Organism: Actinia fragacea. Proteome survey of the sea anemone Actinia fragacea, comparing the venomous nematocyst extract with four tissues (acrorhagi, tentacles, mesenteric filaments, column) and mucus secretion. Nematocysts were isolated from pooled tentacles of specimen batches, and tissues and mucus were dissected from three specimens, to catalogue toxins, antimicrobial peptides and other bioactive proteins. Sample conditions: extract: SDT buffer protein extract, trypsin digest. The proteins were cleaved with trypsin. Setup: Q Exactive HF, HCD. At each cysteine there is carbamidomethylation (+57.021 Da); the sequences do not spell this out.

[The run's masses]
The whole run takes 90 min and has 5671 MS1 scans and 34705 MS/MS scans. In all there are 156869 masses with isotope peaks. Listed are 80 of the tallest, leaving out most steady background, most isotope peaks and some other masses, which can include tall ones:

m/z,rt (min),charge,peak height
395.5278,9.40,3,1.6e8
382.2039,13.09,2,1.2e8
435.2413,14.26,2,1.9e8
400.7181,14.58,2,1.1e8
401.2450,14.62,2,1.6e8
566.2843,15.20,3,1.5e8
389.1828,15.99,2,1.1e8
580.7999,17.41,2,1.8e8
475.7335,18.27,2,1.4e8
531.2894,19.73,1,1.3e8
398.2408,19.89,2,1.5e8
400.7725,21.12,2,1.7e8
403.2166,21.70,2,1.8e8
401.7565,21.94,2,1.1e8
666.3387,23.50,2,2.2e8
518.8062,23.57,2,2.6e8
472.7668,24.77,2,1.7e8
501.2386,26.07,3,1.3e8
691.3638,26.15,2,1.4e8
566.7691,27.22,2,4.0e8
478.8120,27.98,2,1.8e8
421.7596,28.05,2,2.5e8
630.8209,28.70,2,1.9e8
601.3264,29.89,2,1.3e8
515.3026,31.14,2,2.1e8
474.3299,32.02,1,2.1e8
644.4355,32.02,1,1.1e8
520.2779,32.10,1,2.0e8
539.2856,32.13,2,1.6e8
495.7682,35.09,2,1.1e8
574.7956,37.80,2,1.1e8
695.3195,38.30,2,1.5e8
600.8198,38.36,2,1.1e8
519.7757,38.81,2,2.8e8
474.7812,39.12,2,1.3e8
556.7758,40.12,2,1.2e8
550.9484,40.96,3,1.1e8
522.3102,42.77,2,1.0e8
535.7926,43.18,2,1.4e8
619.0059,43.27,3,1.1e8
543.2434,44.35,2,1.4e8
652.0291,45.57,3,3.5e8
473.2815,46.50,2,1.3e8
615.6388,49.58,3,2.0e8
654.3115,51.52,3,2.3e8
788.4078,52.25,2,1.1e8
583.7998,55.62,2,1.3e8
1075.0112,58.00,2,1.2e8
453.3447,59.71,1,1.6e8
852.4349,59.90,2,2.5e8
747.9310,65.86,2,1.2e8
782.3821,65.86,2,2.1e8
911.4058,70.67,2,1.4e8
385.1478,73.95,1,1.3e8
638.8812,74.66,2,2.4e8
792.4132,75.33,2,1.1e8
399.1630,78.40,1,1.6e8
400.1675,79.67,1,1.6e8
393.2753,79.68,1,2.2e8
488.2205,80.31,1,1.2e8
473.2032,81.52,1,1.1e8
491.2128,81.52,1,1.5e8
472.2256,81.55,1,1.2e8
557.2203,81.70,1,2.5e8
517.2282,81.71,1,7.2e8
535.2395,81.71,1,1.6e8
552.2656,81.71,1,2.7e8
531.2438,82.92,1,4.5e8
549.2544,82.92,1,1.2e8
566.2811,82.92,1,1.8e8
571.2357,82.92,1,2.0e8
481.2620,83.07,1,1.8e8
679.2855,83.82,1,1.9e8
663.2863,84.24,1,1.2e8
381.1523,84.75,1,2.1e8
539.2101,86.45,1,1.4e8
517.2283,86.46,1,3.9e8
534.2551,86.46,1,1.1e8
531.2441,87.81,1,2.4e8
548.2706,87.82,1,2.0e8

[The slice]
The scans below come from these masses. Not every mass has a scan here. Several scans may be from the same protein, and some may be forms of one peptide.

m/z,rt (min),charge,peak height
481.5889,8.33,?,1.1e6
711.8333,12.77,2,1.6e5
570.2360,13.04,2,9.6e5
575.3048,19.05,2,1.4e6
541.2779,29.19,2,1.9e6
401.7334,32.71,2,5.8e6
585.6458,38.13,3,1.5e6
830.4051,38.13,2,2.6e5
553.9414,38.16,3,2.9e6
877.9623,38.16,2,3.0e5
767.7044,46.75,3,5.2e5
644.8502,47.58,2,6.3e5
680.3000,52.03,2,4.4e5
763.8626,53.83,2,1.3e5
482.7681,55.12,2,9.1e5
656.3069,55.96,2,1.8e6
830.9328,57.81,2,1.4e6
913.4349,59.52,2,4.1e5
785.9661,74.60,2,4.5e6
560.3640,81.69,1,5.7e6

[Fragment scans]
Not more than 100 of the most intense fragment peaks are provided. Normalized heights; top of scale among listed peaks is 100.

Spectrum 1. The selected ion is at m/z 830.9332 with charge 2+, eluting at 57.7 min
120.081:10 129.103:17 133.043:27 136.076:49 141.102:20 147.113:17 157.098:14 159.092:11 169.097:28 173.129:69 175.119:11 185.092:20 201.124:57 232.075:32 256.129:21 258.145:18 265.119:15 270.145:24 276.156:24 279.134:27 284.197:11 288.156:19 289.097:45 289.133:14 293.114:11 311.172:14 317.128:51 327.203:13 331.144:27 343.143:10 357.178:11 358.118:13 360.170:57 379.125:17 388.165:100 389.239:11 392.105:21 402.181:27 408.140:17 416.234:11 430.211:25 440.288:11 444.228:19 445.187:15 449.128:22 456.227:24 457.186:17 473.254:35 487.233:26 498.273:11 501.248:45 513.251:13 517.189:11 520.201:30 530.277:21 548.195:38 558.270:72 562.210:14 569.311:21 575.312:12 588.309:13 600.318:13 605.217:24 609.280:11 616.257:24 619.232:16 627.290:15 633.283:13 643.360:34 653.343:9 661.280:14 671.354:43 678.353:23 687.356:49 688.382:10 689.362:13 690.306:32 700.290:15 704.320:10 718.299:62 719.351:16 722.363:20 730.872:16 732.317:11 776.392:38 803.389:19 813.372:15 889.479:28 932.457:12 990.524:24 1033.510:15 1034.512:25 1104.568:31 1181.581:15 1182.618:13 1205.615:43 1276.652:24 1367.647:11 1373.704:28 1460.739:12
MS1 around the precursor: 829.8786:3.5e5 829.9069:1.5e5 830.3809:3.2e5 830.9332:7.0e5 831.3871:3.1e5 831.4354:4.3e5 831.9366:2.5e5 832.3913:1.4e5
ID: SISPATNTLSNWIEK
Confidence: confident
Competing matches: none close
Ions assigned:
129.103 y1-H2O
147.113 y1
159.092 W immonium
173.129 a2
201.124 b2
256.129 int. SPA
258.145 y2-H2O
270.145 b3-H2O
276.156 y2
288.156 b3
357.178 int. SPAT
389.239 y3
501.248 int. LSNW
575.312 y4
671.354 y5-H2O
678.353 y12-H2O(2+)
687.356 y12(2+)
689.362 y5
722.363 y13-NH3(2+)
730.872 y13(2+)
776.392 y6
889.479 y7
990.524 y8
1104.568 y9
1205.615 y10
1276.652 y11
1373.704 y12
1460.739 y13

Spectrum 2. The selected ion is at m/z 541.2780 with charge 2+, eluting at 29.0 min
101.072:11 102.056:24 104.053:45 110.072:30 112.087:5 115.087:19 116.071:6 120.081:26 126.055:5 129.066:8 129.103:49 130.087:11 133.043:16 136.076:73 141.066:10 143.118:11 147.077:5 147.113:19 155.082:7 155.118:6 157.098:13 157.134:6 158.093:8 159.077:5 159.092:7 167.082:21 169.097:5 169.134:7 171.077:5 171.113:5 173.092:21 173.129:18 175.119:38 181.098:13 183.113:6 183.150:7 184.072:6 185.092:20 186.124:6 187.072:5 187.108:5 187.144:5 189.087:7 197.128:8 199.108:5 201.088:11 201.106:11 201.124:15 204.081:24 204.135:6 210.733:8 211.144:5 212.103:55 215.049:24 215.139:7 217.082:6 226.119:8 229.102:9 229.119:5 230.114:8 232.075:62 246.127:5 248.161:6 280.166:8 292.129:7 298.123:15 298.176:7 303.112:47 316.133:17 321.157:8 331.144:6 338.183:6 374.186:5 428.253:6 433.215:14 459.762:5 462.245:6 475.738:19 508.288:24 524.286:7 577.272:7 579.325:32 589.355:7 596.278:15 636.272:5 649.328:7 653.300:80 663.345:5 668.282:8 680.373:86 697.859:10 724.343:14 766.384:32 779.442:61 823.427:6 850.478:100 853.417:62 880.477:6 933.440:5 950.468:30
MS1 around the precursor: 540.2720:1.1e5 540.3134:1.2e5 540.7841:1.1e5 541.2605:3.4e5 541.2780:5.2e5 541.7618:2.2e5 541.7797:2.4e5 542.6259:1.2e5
ID: ACAVTAGLYR
Confidence: confident
Competing matches: none close
Ions assigned:
112.087 R-NH3 immonium
133.043 C(cam) immonium
136.076 Y immonium
158.093 y1-NH3
175.119 y1
204.081 a2
212.103 int. TAG-H2O
230.114 int. TAG
232.075 b2
303.112 b3
321.157 y2-NH3
331.144 int. CAV
338.183 y2
508.288 y4
579.325 y5
663.345 y6-NH3
680.373 y6
779.442 y7
850.478 y8

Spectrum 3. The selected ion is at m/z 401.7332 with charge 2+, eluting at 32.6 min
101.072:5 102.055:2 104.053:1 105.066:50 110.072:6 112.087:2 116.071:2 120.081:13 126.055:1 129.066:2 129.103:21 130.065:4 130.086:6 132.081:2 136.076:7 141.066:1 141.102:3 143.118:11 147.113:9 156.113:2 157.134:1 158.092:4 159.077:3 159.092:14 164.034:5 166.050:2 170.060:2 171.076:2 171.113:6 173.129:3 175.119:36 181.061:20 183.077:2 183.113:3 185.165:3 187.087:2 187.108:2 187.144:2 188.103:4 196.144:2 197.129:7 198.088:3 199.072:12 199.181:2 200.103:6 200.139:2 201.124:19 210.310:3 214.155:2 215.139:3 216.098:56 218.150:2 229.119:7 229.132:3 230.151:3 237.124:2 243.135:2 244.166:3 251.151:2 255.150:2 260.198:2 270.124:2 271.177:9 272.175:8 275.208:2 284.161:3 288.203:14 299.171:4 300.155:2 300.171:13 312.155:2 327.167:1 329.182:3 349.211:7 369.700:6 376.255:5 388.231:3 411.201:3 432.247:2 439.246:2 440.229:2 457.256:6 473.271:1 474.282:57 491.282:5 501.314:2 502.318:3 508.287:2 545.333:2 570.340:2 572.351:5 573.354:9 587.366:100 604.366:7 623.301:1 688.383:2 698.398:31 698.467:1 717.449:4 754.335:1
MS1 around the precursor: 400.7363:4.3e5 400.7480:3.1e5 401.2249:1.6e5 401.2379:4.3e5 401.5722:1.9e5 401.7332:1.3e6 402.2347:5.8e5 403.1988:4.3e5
ID: SAGLLWR
Confidence: doubtful
Competing matches: SAGLWLR [doubtful]
These differ by one swap of neighbours.
Ions assigned (top candidate):
101.072 int. AG-CO
112.087 R-NH3 immonium
129.066 int. AG
141.066 b2-H2O
143.118 int. GL-CO
158.092 y1-NH3
159.077 b2
159.092 W immonium
171.113 int. GL
175.119 y1
188.103 a3
198.088 b3-H2O
216.098 b3
272.175 int. LW-CO
300.171 int. LW
329.182 b4
457.256 y3-NH3
474.282 y3
570.340 y4-NH3
587.366 y4
698.398 y6-NH3

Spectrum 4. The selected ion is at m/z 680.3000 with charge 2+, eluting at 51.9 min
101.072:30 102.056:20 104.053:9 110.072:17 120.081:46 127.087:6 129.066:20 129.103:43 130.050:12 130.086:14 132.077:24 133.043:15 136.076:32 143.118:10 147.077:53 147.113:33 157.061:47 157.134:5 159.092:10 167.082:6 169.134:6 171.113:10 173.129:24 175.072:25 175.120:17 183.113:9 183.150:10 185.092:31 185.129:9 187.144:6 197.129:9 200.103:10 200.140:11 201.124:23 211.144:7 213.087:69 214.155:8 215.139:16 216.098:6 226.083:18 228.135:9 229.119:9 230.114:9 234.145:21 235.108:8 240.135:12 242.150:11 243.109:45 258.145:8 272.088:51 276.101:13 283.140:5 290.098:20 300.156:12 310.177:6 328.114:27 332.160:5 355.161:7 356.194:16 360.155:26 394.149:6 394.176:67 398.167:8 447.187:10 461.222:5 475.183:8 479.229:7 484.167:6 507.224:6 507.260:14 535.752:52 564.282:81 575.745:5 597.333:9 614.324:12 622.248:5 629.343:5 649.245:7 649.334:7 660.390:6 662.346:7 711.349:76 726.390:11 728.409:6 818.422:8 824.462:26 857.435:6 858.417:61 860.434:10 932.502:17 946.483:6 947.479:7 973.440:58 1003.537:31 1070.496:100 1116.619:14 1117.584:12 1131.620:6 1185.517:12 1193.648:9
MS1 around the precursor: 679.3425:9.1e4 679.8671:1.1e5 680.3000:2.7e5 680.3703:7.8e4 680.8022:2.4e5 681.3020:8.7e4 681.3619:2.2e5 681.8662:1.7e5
ID: SSDPDFFGICSK
Confidence: confident
Competing matches: none close
Ions assigned:
120.081 F immonium
129.103 y1-H2O
130.086 y1-NH3
133.043 C(cam) immonium
143.118 int. GI-CO
147.077 a2
147.113 y1
157.061 b2-H2O
171.113 int. GI
175.072 b2
185.092 int. DP-CO
213.087 int. DP
234.145 y2
272.088 b3-H2O
290.098 b3
328.114 int. DPD
360.155 int. PDF
394.176 y3
475.183 int. DPDF
484.167 b5-H2O
507.224 int. PDFF
507.260 y4
535.752 y9(2+)
564.282 y5
649.245 b6
711.349 y6
858.417 y7
973.440 y8
1070.496 y9
1185.517 y10

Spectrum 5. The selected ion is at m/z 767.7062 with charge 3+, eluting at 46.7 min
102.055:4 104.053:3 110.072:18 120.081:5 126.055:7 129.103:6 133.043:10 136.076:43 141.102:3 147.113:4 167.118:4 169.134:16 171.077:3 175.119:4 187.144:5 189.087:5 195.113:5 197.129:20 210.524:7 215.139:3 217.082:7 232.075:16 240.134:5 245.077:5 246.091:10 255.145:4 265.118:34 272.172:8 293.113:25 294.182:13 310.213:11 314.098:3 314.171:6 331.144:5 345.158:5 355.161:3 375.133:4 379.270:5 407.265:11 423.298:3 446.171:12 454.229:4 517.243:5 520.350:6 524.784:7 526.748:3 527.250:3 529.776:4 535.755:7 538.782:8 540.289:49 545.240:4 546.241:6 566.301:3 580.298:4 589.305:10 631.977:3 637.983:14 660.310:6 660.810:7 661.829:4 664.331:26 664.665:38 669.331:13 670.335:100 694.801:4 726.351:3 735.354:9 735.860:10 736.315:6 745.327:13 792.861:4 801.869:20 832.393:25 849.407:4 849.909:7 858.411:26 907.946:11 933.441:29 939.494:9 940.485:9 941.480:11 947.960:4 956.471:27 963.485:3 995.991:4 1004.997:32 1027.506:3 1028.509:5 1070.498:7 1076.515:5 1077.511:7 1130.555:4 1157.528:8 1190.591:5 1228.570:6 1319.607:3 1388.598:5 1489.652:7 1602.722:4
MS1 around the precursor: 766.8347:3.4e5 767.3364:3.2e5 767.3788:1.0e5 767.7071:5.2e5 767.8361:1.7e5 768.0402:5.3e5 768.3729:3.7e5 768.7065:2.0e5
ID: YEPPVIITCASHTYEPGNPR
Confidence: confident
Competing matches: none close
Ions assigned:
102.055 E immonium
110.072 H immonium
133.043 C(cam) immonium
136.076 Y immonium
167.118 int. PP-CO
169.134 int. PV-CO
175.119 y1
187.144 int. IT-CO
195.113 int. PP
197.129 int. PV
215.139 int. IT
232.075 int. CA
255.145 y2-NH3
265.118 a2
272.172 y2
293.113 b2
294.182 int. PPV
310.213 int. PVI
407.265 int. PPVI
423.298 int. PVII
520.350 int. PPVII
526.748 y9-H2O(2+)
527.250 y9-H2O(2+) M+1
535.755 y9(2+)
540.289 y5
637.983 y17(3+)
669.331 y6
670.335 y18(3+)
694.801 y12(2+)
726.351 b13-H2O(2+)
735.354 b13(2+)
735.860 b13(2+) M+1
736.315 y13-H2O(2+)
745.327 y13(2+)
792.861 y14-H2O(2+)
801.869 y14(2+)
832.393 y7
849.407 y15-H2O(2+)
849.909 y15-H2O(2+) M+1
858.411 y15(2+)
907.946 y16(2+)
933.441 y8
947.960 y17-NH3(2+)
956.471 y17(2+)
995.991 y18-H2O(2+)
1004.997 y18(2+)
1070.498 y9
1157.528 y10
1228.570 y11
1388.598 y12
1489.652 y13
1602.722 y14

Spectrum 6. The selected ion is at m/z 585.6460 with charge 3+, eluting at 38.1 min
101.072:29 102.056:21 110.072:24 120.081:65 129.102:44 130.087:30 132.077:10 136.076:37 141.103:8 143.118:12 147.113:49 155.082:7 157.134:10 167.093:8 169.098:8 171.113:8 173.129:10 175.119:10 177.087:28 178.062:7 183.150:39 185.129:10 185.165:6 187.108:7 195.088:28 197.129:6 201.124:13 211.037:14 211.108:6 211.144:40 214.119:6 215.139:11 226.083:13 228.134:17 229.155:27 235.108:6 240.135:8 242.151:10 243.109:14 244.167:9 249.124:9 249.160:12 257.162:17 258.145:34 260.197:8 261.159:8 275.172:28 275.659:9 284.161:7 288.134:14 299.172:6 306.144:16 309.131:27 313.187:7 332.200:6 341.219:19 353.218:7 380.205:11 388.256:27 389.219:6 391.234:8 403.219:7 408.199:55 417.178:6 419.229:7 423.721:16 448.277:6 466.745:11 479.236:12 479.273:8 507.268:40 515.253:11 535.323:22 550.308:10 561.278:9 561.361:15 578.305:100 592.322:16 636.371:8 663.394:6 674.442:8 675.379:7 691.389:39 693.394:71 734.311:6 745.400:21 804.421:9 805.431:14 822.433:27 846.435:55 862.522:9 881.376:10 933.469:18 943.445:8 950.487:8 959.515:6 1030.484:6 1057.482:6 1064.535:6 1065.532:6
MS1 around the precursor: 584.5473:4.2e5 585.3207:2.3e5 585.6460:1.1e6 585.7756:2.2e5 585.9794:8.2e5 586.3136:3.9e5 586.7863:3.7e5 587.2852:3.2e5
ID: GHNVVALNQEGTFLQK
Confidence: confident
Competing matches: none close
Ions assigned:
101.072 Q immonium
102.056 E immonium
110.072 H immonium
120.081 F immonium
129.102 y1-H2O
130.087 y1-NH3
143.118 int. VA-CO
147.113 y1
157.134 int. AL-CO
167.093 a2
171.113 int. VA
185.129 int. AL
195.088 b2
214.119 int. NV
228.134 int. LN
242.151 int. LQ
243.109 int. NQ
249.124 int. TF
257.162 y2-H2O
258.145 y2-NH3
261.159 int. FL
275.172 y2
288.134 int. GTF-H2O
299.172 int. ALN
306.144 int. GTF
309.131 b3
313.187 int. NVV
380.205 a4
388.256 y3
389.219 int. FLQ
403.219 b8(2+)
408.199 b4
419.229 int. GTFL
466.745 y8-H2O(2+)
479.273 a5
507.268 b5
535.323 y4
550.308 a6
561.278 b6-NH3
578.305 b6
636.371 y5
663.394 a7
675.379 y6-H2O
691.389 b7
693.394 y6
804.421 y7-H2O
805.431 b8
822.433 y7
933.469 y8-NH3
950.487 y8
1064.535 y9
1065.532 y9 M+1

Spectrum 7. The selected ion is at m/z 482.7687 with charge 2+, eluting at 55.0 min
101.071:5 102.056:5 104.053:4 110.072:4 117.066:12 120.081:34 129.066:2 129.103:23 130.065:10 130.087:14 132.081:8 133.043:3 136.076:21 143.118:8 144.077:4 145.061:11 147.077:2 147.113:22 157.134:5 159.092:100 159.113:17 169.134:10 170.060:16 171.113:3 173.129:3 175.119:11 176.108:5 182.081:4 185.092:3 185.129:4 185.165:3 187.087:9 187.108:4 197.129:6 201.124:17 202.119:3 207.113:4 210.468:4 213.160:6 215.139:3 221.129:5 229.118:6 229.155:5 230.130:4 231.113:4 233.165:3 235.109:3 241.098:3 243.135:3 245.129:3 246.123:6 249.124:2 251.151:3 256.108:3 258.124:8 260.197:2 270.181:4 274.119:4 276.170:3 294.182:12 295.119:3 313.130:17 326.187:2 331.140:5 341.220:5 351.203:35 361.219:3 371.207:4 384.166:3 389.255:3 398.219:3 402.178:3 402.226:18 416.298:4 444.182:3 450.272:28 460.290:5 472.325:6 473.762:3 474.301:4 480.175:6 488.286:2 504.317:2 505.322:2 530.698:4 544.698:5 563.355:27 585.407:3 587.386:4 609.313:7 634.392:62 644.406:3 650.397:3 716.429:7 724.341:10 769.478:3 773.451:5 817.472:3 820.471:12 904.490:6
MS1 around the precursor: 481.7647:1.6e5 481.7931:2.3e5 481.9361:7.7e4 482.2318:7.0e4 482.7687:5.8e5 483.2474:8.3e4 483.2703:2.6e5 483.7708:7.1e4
ID: GSWALVGFK
Confidence: confident
Competing matches: none close
Ions assigned:
117.066 a2
120.081 F immonium
129.103 y1-H2O
130.087 y1-NH3
145.061 b2
147.113 y1
157.134 int. AL-CO
159.092 W immonium
185.129 int. AL
185.165 int. LV-CO
213.160 int. LV
230.130 int. WA-CO
246.123 int. SW-CO
256.108 int. SW-H2O
258.124 int. WA
270.181 int. LVG
274.119 int. SW
276.170 y2-H2O
294.182 y2
313.130 b3-H2O
331.140 b3
341.220 int. ALVG
351.203 y3
371.207 int. WAL
384.166 b4-H2O
402.178 b4
402.226 y7-NH3(2+)
450.272 y4
473.762 parent-H2O(2+)
563.355 y5
634.392 y6
820.471 y7

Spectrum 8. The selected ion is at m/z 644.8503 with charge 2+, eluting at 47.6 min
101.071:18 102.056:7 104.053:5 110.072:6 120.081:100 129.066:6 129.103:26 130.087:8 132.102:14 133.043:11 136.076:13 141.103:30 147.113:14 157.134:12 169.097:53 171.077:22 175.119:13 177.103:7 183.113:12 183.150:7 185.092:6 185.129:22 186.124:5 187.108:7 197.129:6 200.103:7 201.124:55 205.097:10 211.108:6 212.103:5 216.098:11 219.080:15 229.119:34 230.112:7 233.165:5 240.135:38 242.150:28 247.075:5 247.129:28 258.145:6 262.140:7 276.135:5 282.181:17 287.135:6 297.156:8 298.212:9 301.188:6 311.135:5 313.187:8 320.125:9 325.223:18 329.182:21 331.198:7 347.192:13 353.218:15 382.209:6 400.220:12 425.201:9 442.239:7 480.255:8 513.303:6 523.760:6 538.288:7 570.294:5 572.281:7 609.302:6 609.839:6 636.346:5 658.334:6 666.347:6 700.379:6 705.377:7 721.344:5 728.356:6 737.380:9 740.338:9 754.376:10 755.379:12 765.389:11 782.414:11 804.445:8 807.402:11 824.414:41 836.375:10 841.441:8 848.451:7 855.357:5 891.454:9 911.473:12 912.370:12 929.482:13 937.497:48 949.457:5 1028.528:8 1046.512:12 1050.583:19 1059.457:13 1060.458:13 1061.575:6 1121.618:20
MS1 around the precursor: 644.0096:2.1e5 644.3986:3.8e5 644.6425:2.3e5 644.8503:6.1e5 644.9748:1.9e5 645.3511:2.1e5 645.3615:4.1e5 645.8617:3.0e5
ID: unassigned

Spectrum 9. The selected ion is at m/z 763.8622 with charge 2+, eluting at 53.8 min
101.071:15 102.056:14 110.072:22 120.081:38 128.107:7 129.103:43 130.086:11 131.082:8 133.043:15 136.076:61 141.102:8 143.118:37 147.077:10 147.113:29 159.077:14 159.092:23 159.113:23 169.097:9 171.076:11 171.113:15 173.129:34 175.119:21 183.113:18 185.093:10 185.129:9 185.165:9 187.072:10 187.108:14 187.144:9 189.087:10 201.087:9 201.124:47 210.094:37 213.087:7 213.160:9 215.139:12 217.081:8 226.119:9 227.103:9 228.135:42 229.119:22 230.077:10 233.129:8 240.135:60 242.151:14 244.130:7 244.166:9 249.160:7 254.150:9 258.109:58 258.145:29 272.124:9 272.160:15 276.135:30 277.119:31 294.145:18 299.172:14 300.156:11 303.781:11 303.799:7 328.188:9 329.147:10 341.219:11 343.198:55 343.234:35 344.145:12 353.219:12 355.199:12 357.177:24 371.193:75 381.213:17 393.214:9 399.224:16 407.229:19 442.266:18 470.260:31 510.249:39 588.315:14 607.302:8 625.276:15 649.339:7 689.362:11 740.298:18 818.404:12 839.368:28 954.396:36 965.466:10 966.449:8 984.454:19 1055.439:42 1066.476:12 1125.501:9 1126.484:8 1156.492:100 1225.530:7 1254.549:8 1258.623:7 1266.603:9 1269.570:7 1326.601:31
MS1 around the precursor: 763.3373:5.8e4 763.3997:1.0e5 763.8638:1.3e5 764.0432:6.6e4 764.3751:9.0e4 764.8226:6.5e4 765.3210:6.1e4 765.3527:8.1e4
ID: VTGITTDVDDFGMR
Confidence: confident
Competing matches: none close
Ions assigned:
120.081 F immonium
173.129 a2
175.119 y1
183.113 b2-H2O
201.124 b2
240.135 b3-H2O
254.150 int. TGI-H2O
258.145 b3
272.160 int. TGI
353.219 b4-H2O
510.249 y4
625.276 y5
740.298 y6
839.368 y7
954.396 y8
1055.439 y9
1156.492 y10
1269.570 y11
1326.601 y12

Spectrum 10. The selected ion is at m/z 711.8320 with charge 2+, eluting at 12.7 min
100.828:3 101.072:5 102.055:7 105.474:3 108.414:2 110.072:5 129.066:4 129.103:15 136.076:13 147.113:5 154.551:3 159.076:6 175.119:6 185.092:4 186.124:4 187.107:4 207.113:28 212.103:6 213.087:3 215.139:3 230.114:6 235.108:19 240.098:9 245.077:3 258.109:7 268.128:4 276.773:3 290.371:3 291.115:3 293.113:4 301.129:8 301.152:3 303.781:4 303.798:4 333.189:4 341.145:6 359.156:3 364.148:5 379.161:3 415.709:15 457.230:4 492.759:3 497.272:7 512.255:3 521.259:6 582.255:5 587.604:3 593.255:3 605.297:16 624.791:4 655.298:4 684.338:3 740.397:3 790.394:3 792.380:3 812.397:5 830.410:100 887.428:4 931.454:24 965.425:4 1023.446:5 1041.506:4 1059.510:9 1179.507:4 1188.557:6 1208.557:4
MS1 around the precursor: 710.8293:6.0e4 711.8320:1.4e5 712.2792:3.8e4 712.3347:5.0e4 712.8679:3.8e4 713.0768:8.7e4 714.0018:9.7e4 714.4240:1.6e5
ID: AYEQTPQGSQTGR
Confidence: confident
Competing matches: none close
Ions assigned:
101.072 Q immonium
102.055 E immonium
136.076 Y immonium
159.076 int. TG
175.119 y1
207.113 a2
212.103 int. QT-H2O
230.114 int. QT
235.108 b2
240.098 int. EQ-H2O
258.109 int. EQ
293.113 int. YE
333.189 y3
341.145 int. EQT-H2O
359.156 int. EQT
364.148 b3
415.709 y8(2+)
457.230 y9-H2O(2+)
521.259 y10-H2O(2+)
593.255 b5
605.297 y6
812.397 y8-H2O
830.410 y8
931.454 y9
1041.506 y10-H2O
1059.510 y10
1188.557 y11

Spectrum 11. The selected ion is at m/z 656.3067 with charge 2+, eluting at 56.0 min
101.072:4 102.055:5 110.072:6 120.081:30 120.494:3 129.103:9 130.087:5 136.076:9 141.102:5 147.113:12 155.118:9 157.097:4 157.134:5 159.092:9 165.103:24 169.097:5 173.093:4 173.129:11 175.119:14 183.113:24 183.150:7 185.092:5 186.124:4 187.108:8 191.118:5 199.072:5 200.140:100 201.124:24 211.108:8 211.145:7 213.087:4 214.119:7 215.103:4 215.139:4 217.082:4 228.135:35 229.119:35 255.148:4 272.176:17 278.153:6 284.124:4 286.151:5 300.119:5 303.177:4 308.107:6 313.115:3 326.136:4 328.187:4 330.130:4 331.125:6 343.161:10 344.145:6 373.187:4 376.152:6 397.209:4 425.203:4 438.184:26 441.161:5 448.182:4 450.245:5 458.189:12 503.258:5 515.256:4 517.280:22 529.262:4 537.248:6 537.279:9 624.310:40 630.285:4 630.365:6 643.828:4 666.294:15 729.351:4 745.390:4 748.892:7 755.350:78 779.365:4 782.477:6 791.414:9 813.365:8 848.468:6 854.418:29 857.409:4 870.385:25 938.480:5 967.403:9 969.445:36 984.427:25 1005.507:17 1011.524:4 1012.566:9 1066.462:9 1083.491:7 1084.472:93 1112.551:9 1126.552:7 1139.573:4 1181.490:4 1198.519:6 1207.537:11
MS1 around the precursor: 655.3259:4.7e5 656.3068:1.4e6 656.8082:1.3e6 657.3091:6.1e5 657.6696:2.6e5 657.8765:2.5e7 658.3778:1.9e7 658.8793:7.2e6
ID: LDVNGFEVCMK
Confidence: confident
Competing matches: none close
Ions assigned:
102.055 E immonium
120.081 F immonium
129.103 y1-H2O
130.087 y1-NH3
147.113 y1
201.124 a2
211.108 b2-H2O
229.119 b2
278.153 y2
328.187 b3
425.203 b4-NH3
438.184 y3
448.182 int. NGFE
537.248 y4
666.294 y5
813.365 y6
857.409 b8-NH3
870.385 y7
967.403 y8-NH3
984.427 y8
1066.462 y9-NH3
1083.491 y9
1181.490 y10-NH3
1198.519 y10

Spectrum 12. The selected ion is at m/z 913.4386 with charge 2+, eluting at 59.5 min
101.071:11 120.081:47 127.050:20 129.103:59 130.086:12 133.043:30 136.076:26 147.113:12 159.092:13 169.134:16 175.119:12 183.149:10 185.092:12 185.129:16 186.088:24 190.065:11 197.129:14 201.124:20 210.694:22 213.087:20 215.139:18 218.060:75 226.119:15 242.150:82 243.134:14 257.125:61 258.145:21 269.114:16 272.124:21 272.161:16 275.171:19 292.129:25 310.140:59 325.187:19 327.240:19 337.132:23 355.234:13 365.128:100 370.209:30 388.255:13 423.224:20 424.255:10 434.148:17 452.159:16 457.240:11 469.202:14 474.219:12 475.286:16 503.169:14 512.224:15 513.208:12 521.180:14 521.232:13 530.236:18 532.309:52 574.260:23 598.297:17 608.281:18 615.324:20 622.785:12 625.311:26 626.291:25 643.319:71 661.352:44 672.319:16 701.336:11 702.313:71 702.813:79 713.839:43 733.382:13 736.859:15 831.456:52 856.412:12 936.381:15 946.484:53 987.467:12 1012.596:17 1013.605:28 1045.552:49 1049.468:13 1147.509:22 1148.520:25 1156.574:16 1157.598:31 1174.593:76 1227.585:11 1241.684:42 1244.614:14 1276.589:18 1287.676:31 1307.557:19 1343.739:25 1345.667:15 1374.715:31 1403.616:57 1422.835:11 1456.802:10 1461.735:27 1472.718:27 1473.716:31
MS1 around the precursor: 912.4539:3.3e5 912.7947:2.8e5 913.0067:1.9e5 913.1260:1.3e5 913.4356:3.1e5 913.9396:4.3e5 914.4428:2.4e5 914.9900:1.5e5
ID: CGFSSIEVDGIEGSLQK
Confidence: confident
Competing matches: none close
Ions assigned:
101.071 Q immonium
120.081 F immonium
129.103 y1-H2O
130.086 y1-NH3
133.043 a1
147.113 y1
190.065 a2
218.060 b2
258.145 y2-NH3
272.124 int. VDG
275.171 y2
292.129 int. GFS
337.132 a3
365.128 b3
388.255 y3
434.148 b4-H2O
452.159 b4
475.286 y4
521.180 b5-H2O
532.309 y5
661.352 y6
831.456 y8
946.484 y9
1045.552 y10
1147.509 b11-H2O
1148.520 b11-H2O M+1
1156.574 y11-H2O
1174.593 y11
1287.676 y12
1374.715 y13
1461.735 y14

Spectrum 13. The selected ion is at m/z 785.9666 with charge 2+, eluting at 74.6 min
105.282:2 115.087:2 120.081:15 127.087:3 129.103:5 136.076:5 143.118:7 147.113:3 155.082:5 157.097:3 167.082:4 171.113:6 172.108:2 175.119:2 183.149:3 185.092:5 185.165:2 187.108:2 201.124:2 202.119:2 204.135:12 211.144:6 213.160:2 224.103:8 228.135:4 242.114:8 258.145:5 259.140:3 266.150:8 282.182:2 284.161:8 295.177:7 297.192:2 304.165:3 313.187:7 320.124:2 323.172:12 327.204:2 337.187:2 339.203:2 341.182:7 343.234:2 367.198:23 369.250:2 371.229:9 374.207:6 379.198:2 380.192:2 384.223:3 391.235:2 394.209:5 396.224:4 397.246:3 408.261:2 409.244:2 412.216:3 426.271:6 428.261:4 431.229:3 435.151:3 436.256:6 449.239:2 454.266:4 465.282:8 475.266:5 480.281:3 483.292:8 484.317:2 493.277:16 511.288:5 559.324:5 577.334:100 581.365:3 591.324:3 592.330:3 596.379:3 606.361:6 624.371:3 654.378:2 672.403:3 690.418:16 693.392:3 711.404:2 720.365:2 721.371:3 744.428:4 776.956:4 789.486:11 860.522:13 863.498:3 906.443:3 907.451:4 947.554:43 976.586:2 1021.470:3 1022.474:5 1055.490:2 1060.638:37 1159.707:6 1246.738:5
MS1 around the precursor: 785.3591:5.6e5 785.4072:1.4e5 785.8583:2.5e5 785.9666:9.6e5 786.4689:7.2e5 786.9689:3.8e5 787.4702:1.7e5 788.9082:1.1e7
ID: GLGPSVISAVIPLYGK
Confidence: confident
Competing matches: none close
Ions assigned:
127.087 int. GP-CO
129.103 y1-H2O
136.076 Y immonium
143.118 a2
147.113 y1
155.082 int. GP
157.097 int. PS-CO
167.082 int. PS-H2O
171.113 b2
183.149 int. IP-CO
185.092 int. PS
185.165 int. VI-CO
187.108 y2-NH3
201.124 int. IS
204.135 y2
211.144 int. IP
213.160 int. VI
224.103 int. GPS-H2O
228.135 b3
242.114 int. GPS
258.145 int. SAV
266.150 int. PSV-H2O
284.161 int. PSV
341.182 int. GPSV
367.198 y3
371.229 int. VISA
374.207 int. PLY
384.223 a5
394.209 b5-H2O
397.246 int. PSVI
412.216 b5
431.229 int. PLYG
480.281 y4
483.292 a6
493.277 b6-H2O
511.288 b6
577.334 y5
596.379 a7
606.361 b7-H2O
624.371 b7
672.403 y13(2+)
690.418 y6
693.392 b8-H2O
711.404 b8
776.956 parent-H2O(2+)
789.486 y7
860.522 y8
863.498 b10-H2O
947.554 y9
976.586 b11-H2O
1060.638 y10
1159.707 y11
1246.738 y12

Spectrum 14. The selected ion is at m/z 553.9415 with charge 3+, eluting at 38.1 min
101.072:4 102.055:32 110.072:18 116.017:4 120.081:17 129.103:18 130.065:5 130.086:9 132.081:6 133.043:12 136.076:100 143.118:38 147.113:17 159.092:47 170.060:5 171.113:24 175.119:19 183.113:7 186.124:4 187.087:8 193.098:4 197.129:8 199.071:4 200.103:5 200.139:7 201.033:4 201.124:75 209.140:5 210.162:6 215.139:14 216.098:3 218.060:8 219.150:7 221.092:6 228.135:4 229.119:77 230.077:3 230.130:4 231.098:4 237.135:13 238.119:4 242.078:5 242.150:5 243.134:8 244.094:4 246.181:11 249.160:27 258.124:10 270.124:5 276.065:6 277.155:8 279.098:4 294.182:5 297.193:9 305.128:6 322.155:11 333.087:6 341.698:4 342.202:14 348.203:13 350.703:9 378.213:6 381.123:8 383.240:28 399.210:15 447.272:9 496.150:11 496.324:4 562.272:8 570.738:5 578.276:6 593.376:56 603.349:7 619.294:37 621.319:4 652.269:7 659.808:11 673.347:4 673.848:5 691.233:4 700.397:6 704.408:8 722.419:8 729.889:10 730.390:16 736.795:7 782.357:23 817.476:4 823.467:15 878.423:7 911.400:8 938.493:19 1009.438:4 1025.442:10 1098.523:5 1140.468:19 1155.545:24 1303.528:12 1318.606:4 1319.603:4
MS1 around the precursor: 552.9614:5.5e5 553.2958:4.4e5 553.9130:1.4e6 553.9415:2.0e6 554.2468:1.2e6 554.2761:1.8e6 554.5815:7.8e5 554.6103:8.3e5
ID: VEIYGCDTEPIHVK
Confidence: confident
Competing matches: none close
Ions assigned:
102.055 E immonium
110.072 H immonium
129.103 y1-H2O
130.086 y1-NH3
133.043 C(cam) immonium
136.076 Y immonium
147.113 y1
193.098 int. YG-CO
201.124 a2
209.140 int. HV-CO
215.139 int. EI-CO
218.060 int. GC
221.092 int. YG
229.119 b2
231.098 int. TE
237.135 int. HV
243.134 int. EI
246.181 y2
249.160 int. IY-CO
276.065 int. CD
277.155 int. IY
297.193 y5(2+)
333.087 int. GCD
342.202 b3
348.203 int. PIH
381.123 int. YGC
383.240 y3
447.272 int. PIHV
496.150 int. YGCD
496.324 y4
578.276 y10(2+)
593.376 y5
659.808 y11(2+)
704.408 y6-H2O
722.419 y6
823.467 y7
938.493 y8
1098.523 y9
1155.545 y10
1318.606 y11
1319.603 y11 M+1

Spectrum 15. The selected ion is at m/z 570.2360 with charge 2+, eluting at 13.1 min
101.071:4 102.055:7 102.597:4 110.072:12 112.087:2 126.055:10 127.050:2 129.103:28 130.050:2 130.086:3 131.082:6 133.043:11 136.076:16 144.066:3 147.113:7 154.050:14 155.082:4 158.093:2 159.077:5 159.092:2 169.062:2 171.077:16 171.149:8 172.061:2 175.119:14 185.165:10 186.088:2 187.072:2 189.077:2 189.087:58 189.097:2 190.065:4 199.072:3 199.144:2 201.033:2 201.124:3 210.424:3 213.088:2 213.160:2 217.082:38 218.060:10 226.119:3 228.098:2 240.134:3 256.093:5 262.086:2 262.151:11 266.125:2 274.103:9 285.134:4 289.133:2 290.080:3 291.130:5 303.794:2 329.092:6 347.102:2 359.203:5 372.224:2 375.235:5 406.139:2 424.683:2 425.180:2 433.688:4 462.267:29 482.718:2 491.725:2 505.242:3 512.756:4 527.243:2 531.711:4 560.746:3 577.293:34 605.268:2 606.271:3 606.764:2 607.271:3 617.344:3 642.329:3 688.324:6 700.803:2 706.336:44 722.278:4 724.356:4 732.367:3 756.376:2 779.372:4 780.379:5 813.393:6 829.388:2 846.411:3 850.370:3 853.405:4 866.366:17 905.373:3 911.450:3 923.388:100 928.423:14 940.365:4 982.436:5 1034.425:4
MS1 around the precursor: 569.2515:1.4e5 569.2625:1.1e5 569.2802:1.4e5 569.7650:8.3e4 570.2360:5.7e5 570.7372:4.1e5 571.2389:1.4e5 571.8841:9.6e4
ID: SEGCEDSLSR
Confidence: confident
Competing matches: none close
Ions assigned:
102.055 E immonium
112.087 R-NH3 immonium
133.043 C(cam) immonium
158.093 y1-NH3
159.077 int. EG-CO
169.062 int. EG-H2O
175.119 y1
187.072 int. EG
189.087 a2
190.065 int. GC-CO
199.072 b2-H2O
201.124 int. SL
217.082 b2
218.060 int. GC
256.093 b3-H2O
262.086 int. CE-CO
262.151 y2
274.103 b3
290.080 int. CE
329.092 int. EGC-H2O
347.102 int. EGC
375.235 y3
424.683 y7-H2O(2+)
433.688 y7(2+)
462.267 y4
577.293 y5
688.324 y6-H2O
706.336 y6
866.366 y7
905.373 y8-H2O
923.388 y8
1034.425 y9-H2O

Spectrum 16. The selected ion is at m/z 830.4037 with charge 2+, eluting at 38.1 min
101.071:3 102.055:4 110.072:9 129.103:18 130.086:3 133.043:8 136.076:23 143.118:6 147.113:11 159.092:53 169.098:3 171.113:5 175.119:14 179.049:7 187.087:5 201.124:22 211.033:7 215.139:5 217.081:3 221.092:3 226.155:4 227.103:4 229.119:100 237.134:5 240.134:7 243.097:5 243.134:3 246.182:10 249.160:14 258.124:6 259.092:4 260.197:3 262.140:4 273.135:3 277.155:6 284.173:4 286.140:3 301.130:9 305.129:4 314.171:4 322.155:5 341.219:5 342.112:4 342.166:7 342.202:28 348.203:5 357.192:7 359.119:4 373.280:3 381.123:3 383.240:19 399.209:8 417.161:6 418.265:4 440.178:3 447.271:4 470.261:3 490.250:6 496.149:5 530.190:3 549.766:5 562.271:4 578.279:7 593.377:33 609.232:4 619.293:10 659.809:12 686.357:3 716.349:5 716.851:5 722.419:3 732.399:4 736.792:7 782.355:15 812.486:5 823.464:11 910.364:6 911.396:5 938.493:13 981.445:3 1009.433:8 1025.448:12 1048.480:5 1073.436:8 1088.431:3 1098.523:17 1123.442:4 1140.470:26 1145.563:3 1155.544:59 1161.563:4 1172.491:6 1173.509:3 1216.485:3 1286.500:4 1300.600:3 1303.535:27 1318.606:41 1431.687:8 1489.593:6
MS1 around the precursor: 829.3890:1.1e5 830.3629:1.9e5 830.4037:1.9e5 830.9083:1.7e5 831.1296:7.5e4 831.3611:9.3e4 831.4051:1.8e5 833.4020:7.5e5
Same neutral mass as scan 14, at another charge and at about the same time. Recurring here: that scan's y6, y7, y8, y9, y10, y10(2+), y11 and y11(2+).
ID: VEIYGCDTEPIHVK
Confidence: fairly confident
Competing matches: none close
Ions assigned:
102.055 E immonium
110.072 H immonium
129.103 y1-H2O
130.086 y1-NH3
133.043 C(cam) immonium
136.076 Y immonium
147.113 y1
201.124 a2
215.139 int. EI-CO
217.081 int. DT
221.092 int. YG
227.103 int. EP
229.119 b2
237.134 int. HV
243.134 int. EI
246.182 y2
249.160 int. IY-CO
277.155 int. IY
342.202 b3
348.203 int. PIH
381.123 int. YGC
383.240 y3
447.271 int. PIHV
496.149 int. YGCD
549.766 y9(2+)
578.279 y10(2+)
593.377 y5
659.809 y11(2+)
716.349 y12(2+)
716.851 y12(2+) M+1
722.419 y6
823.464 y7
938.493 y8
1098.523 y9
1155.544 y10
1300.600 y11-H2O
1318.606 y11
1431.687 y12

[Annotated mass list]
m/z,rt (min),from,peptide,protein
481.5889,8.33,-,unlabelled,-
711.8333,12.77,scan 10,AYEQTPQGSQTGR,Uncharacterized protein LOC116295095 (A0A6P8I1A2)
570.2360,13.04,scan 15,SEGCEDSLSR,Uncharacterized protein LOC116295095 (A0A6P8I1A2)
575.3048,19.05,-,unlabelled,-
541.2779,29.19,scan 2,ACAVTAGLYR,Uncharacterized protein LOC116295095 (A0A6P8I1A2)
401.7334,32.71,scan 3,SAGLLWR (only a guess),"Sarcosine dehydrogenase, mitochondrial-like (A0A6P8HIV7), if the peptide is right"
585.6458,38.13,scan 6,GHNVVALNQEGTFLQK,Uncharacterized protein LOC116295095 (A0A6P8I1A2)
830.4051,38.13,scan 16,VEIYGCDTEPIHVK,Uncharacterized protein LOC116295095 (A0A6P8I1A2)
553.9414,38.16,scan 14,VEIYGCDTEPIHVK,Uncharacterized protein LOC116295095 (A0A6P8I1A2)
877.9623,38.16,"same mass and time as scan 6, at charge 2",GHNVVALNQEGTFLQK,Uncharacterized protein LOC116295095 (A0A6P8I1A2)
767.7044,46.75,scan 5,YEPPVIITCASHTYEPGNPR,Uncharacterized protein LOC116295095 (A0A6P8I1A2)
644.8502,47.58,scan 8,unlabelled,-
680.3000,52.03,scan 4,SSDPDFFGICSK,Zyxin (A0A6P8H1K7)
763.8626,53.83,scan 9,VTGITTDVDDFGMR,"Sarcosine dehydrogenase, mitochondrial-like (A0A6P8HIV7)"
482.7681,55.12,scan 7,GSWALVGFK,Uncharacterized protein LOC116295095 (A0A6P8I1A2)
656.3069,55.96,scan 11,LDVNGFEVCMK,Uncharacterized protein LOC116295095 (A0A6P8I1A2)
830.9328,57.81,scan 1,SISPATNTLSNWIEK,Uncharacterized protein LOC116295095 (A0A6P8I1A2)
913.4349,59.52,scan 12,CGFSSIEVDGIEGSLQK,Uncharacterized protein LOC116295095 (A0A6P8I1A2)
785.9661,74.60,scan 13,GLGPSVISAVIPLYGK,Uncharacterized protein LOC116295095 (A0A6P8I1A2)
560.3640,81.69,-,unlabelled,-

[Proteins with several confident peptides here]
- Scans 1, 2, 5, 6, 7, 10, 11, 12, 13, 14, 15 and 16: 11 peptides of Uncharacterized protein LOC116295095 (LOC116295095, A0A6P8I1A2, Actinia tenebrosa). These scans cover residues 91-100, 111-123, 245-290, 821-834, 837-863, 865-880, 942-950 and 966-981 of its 981 residues.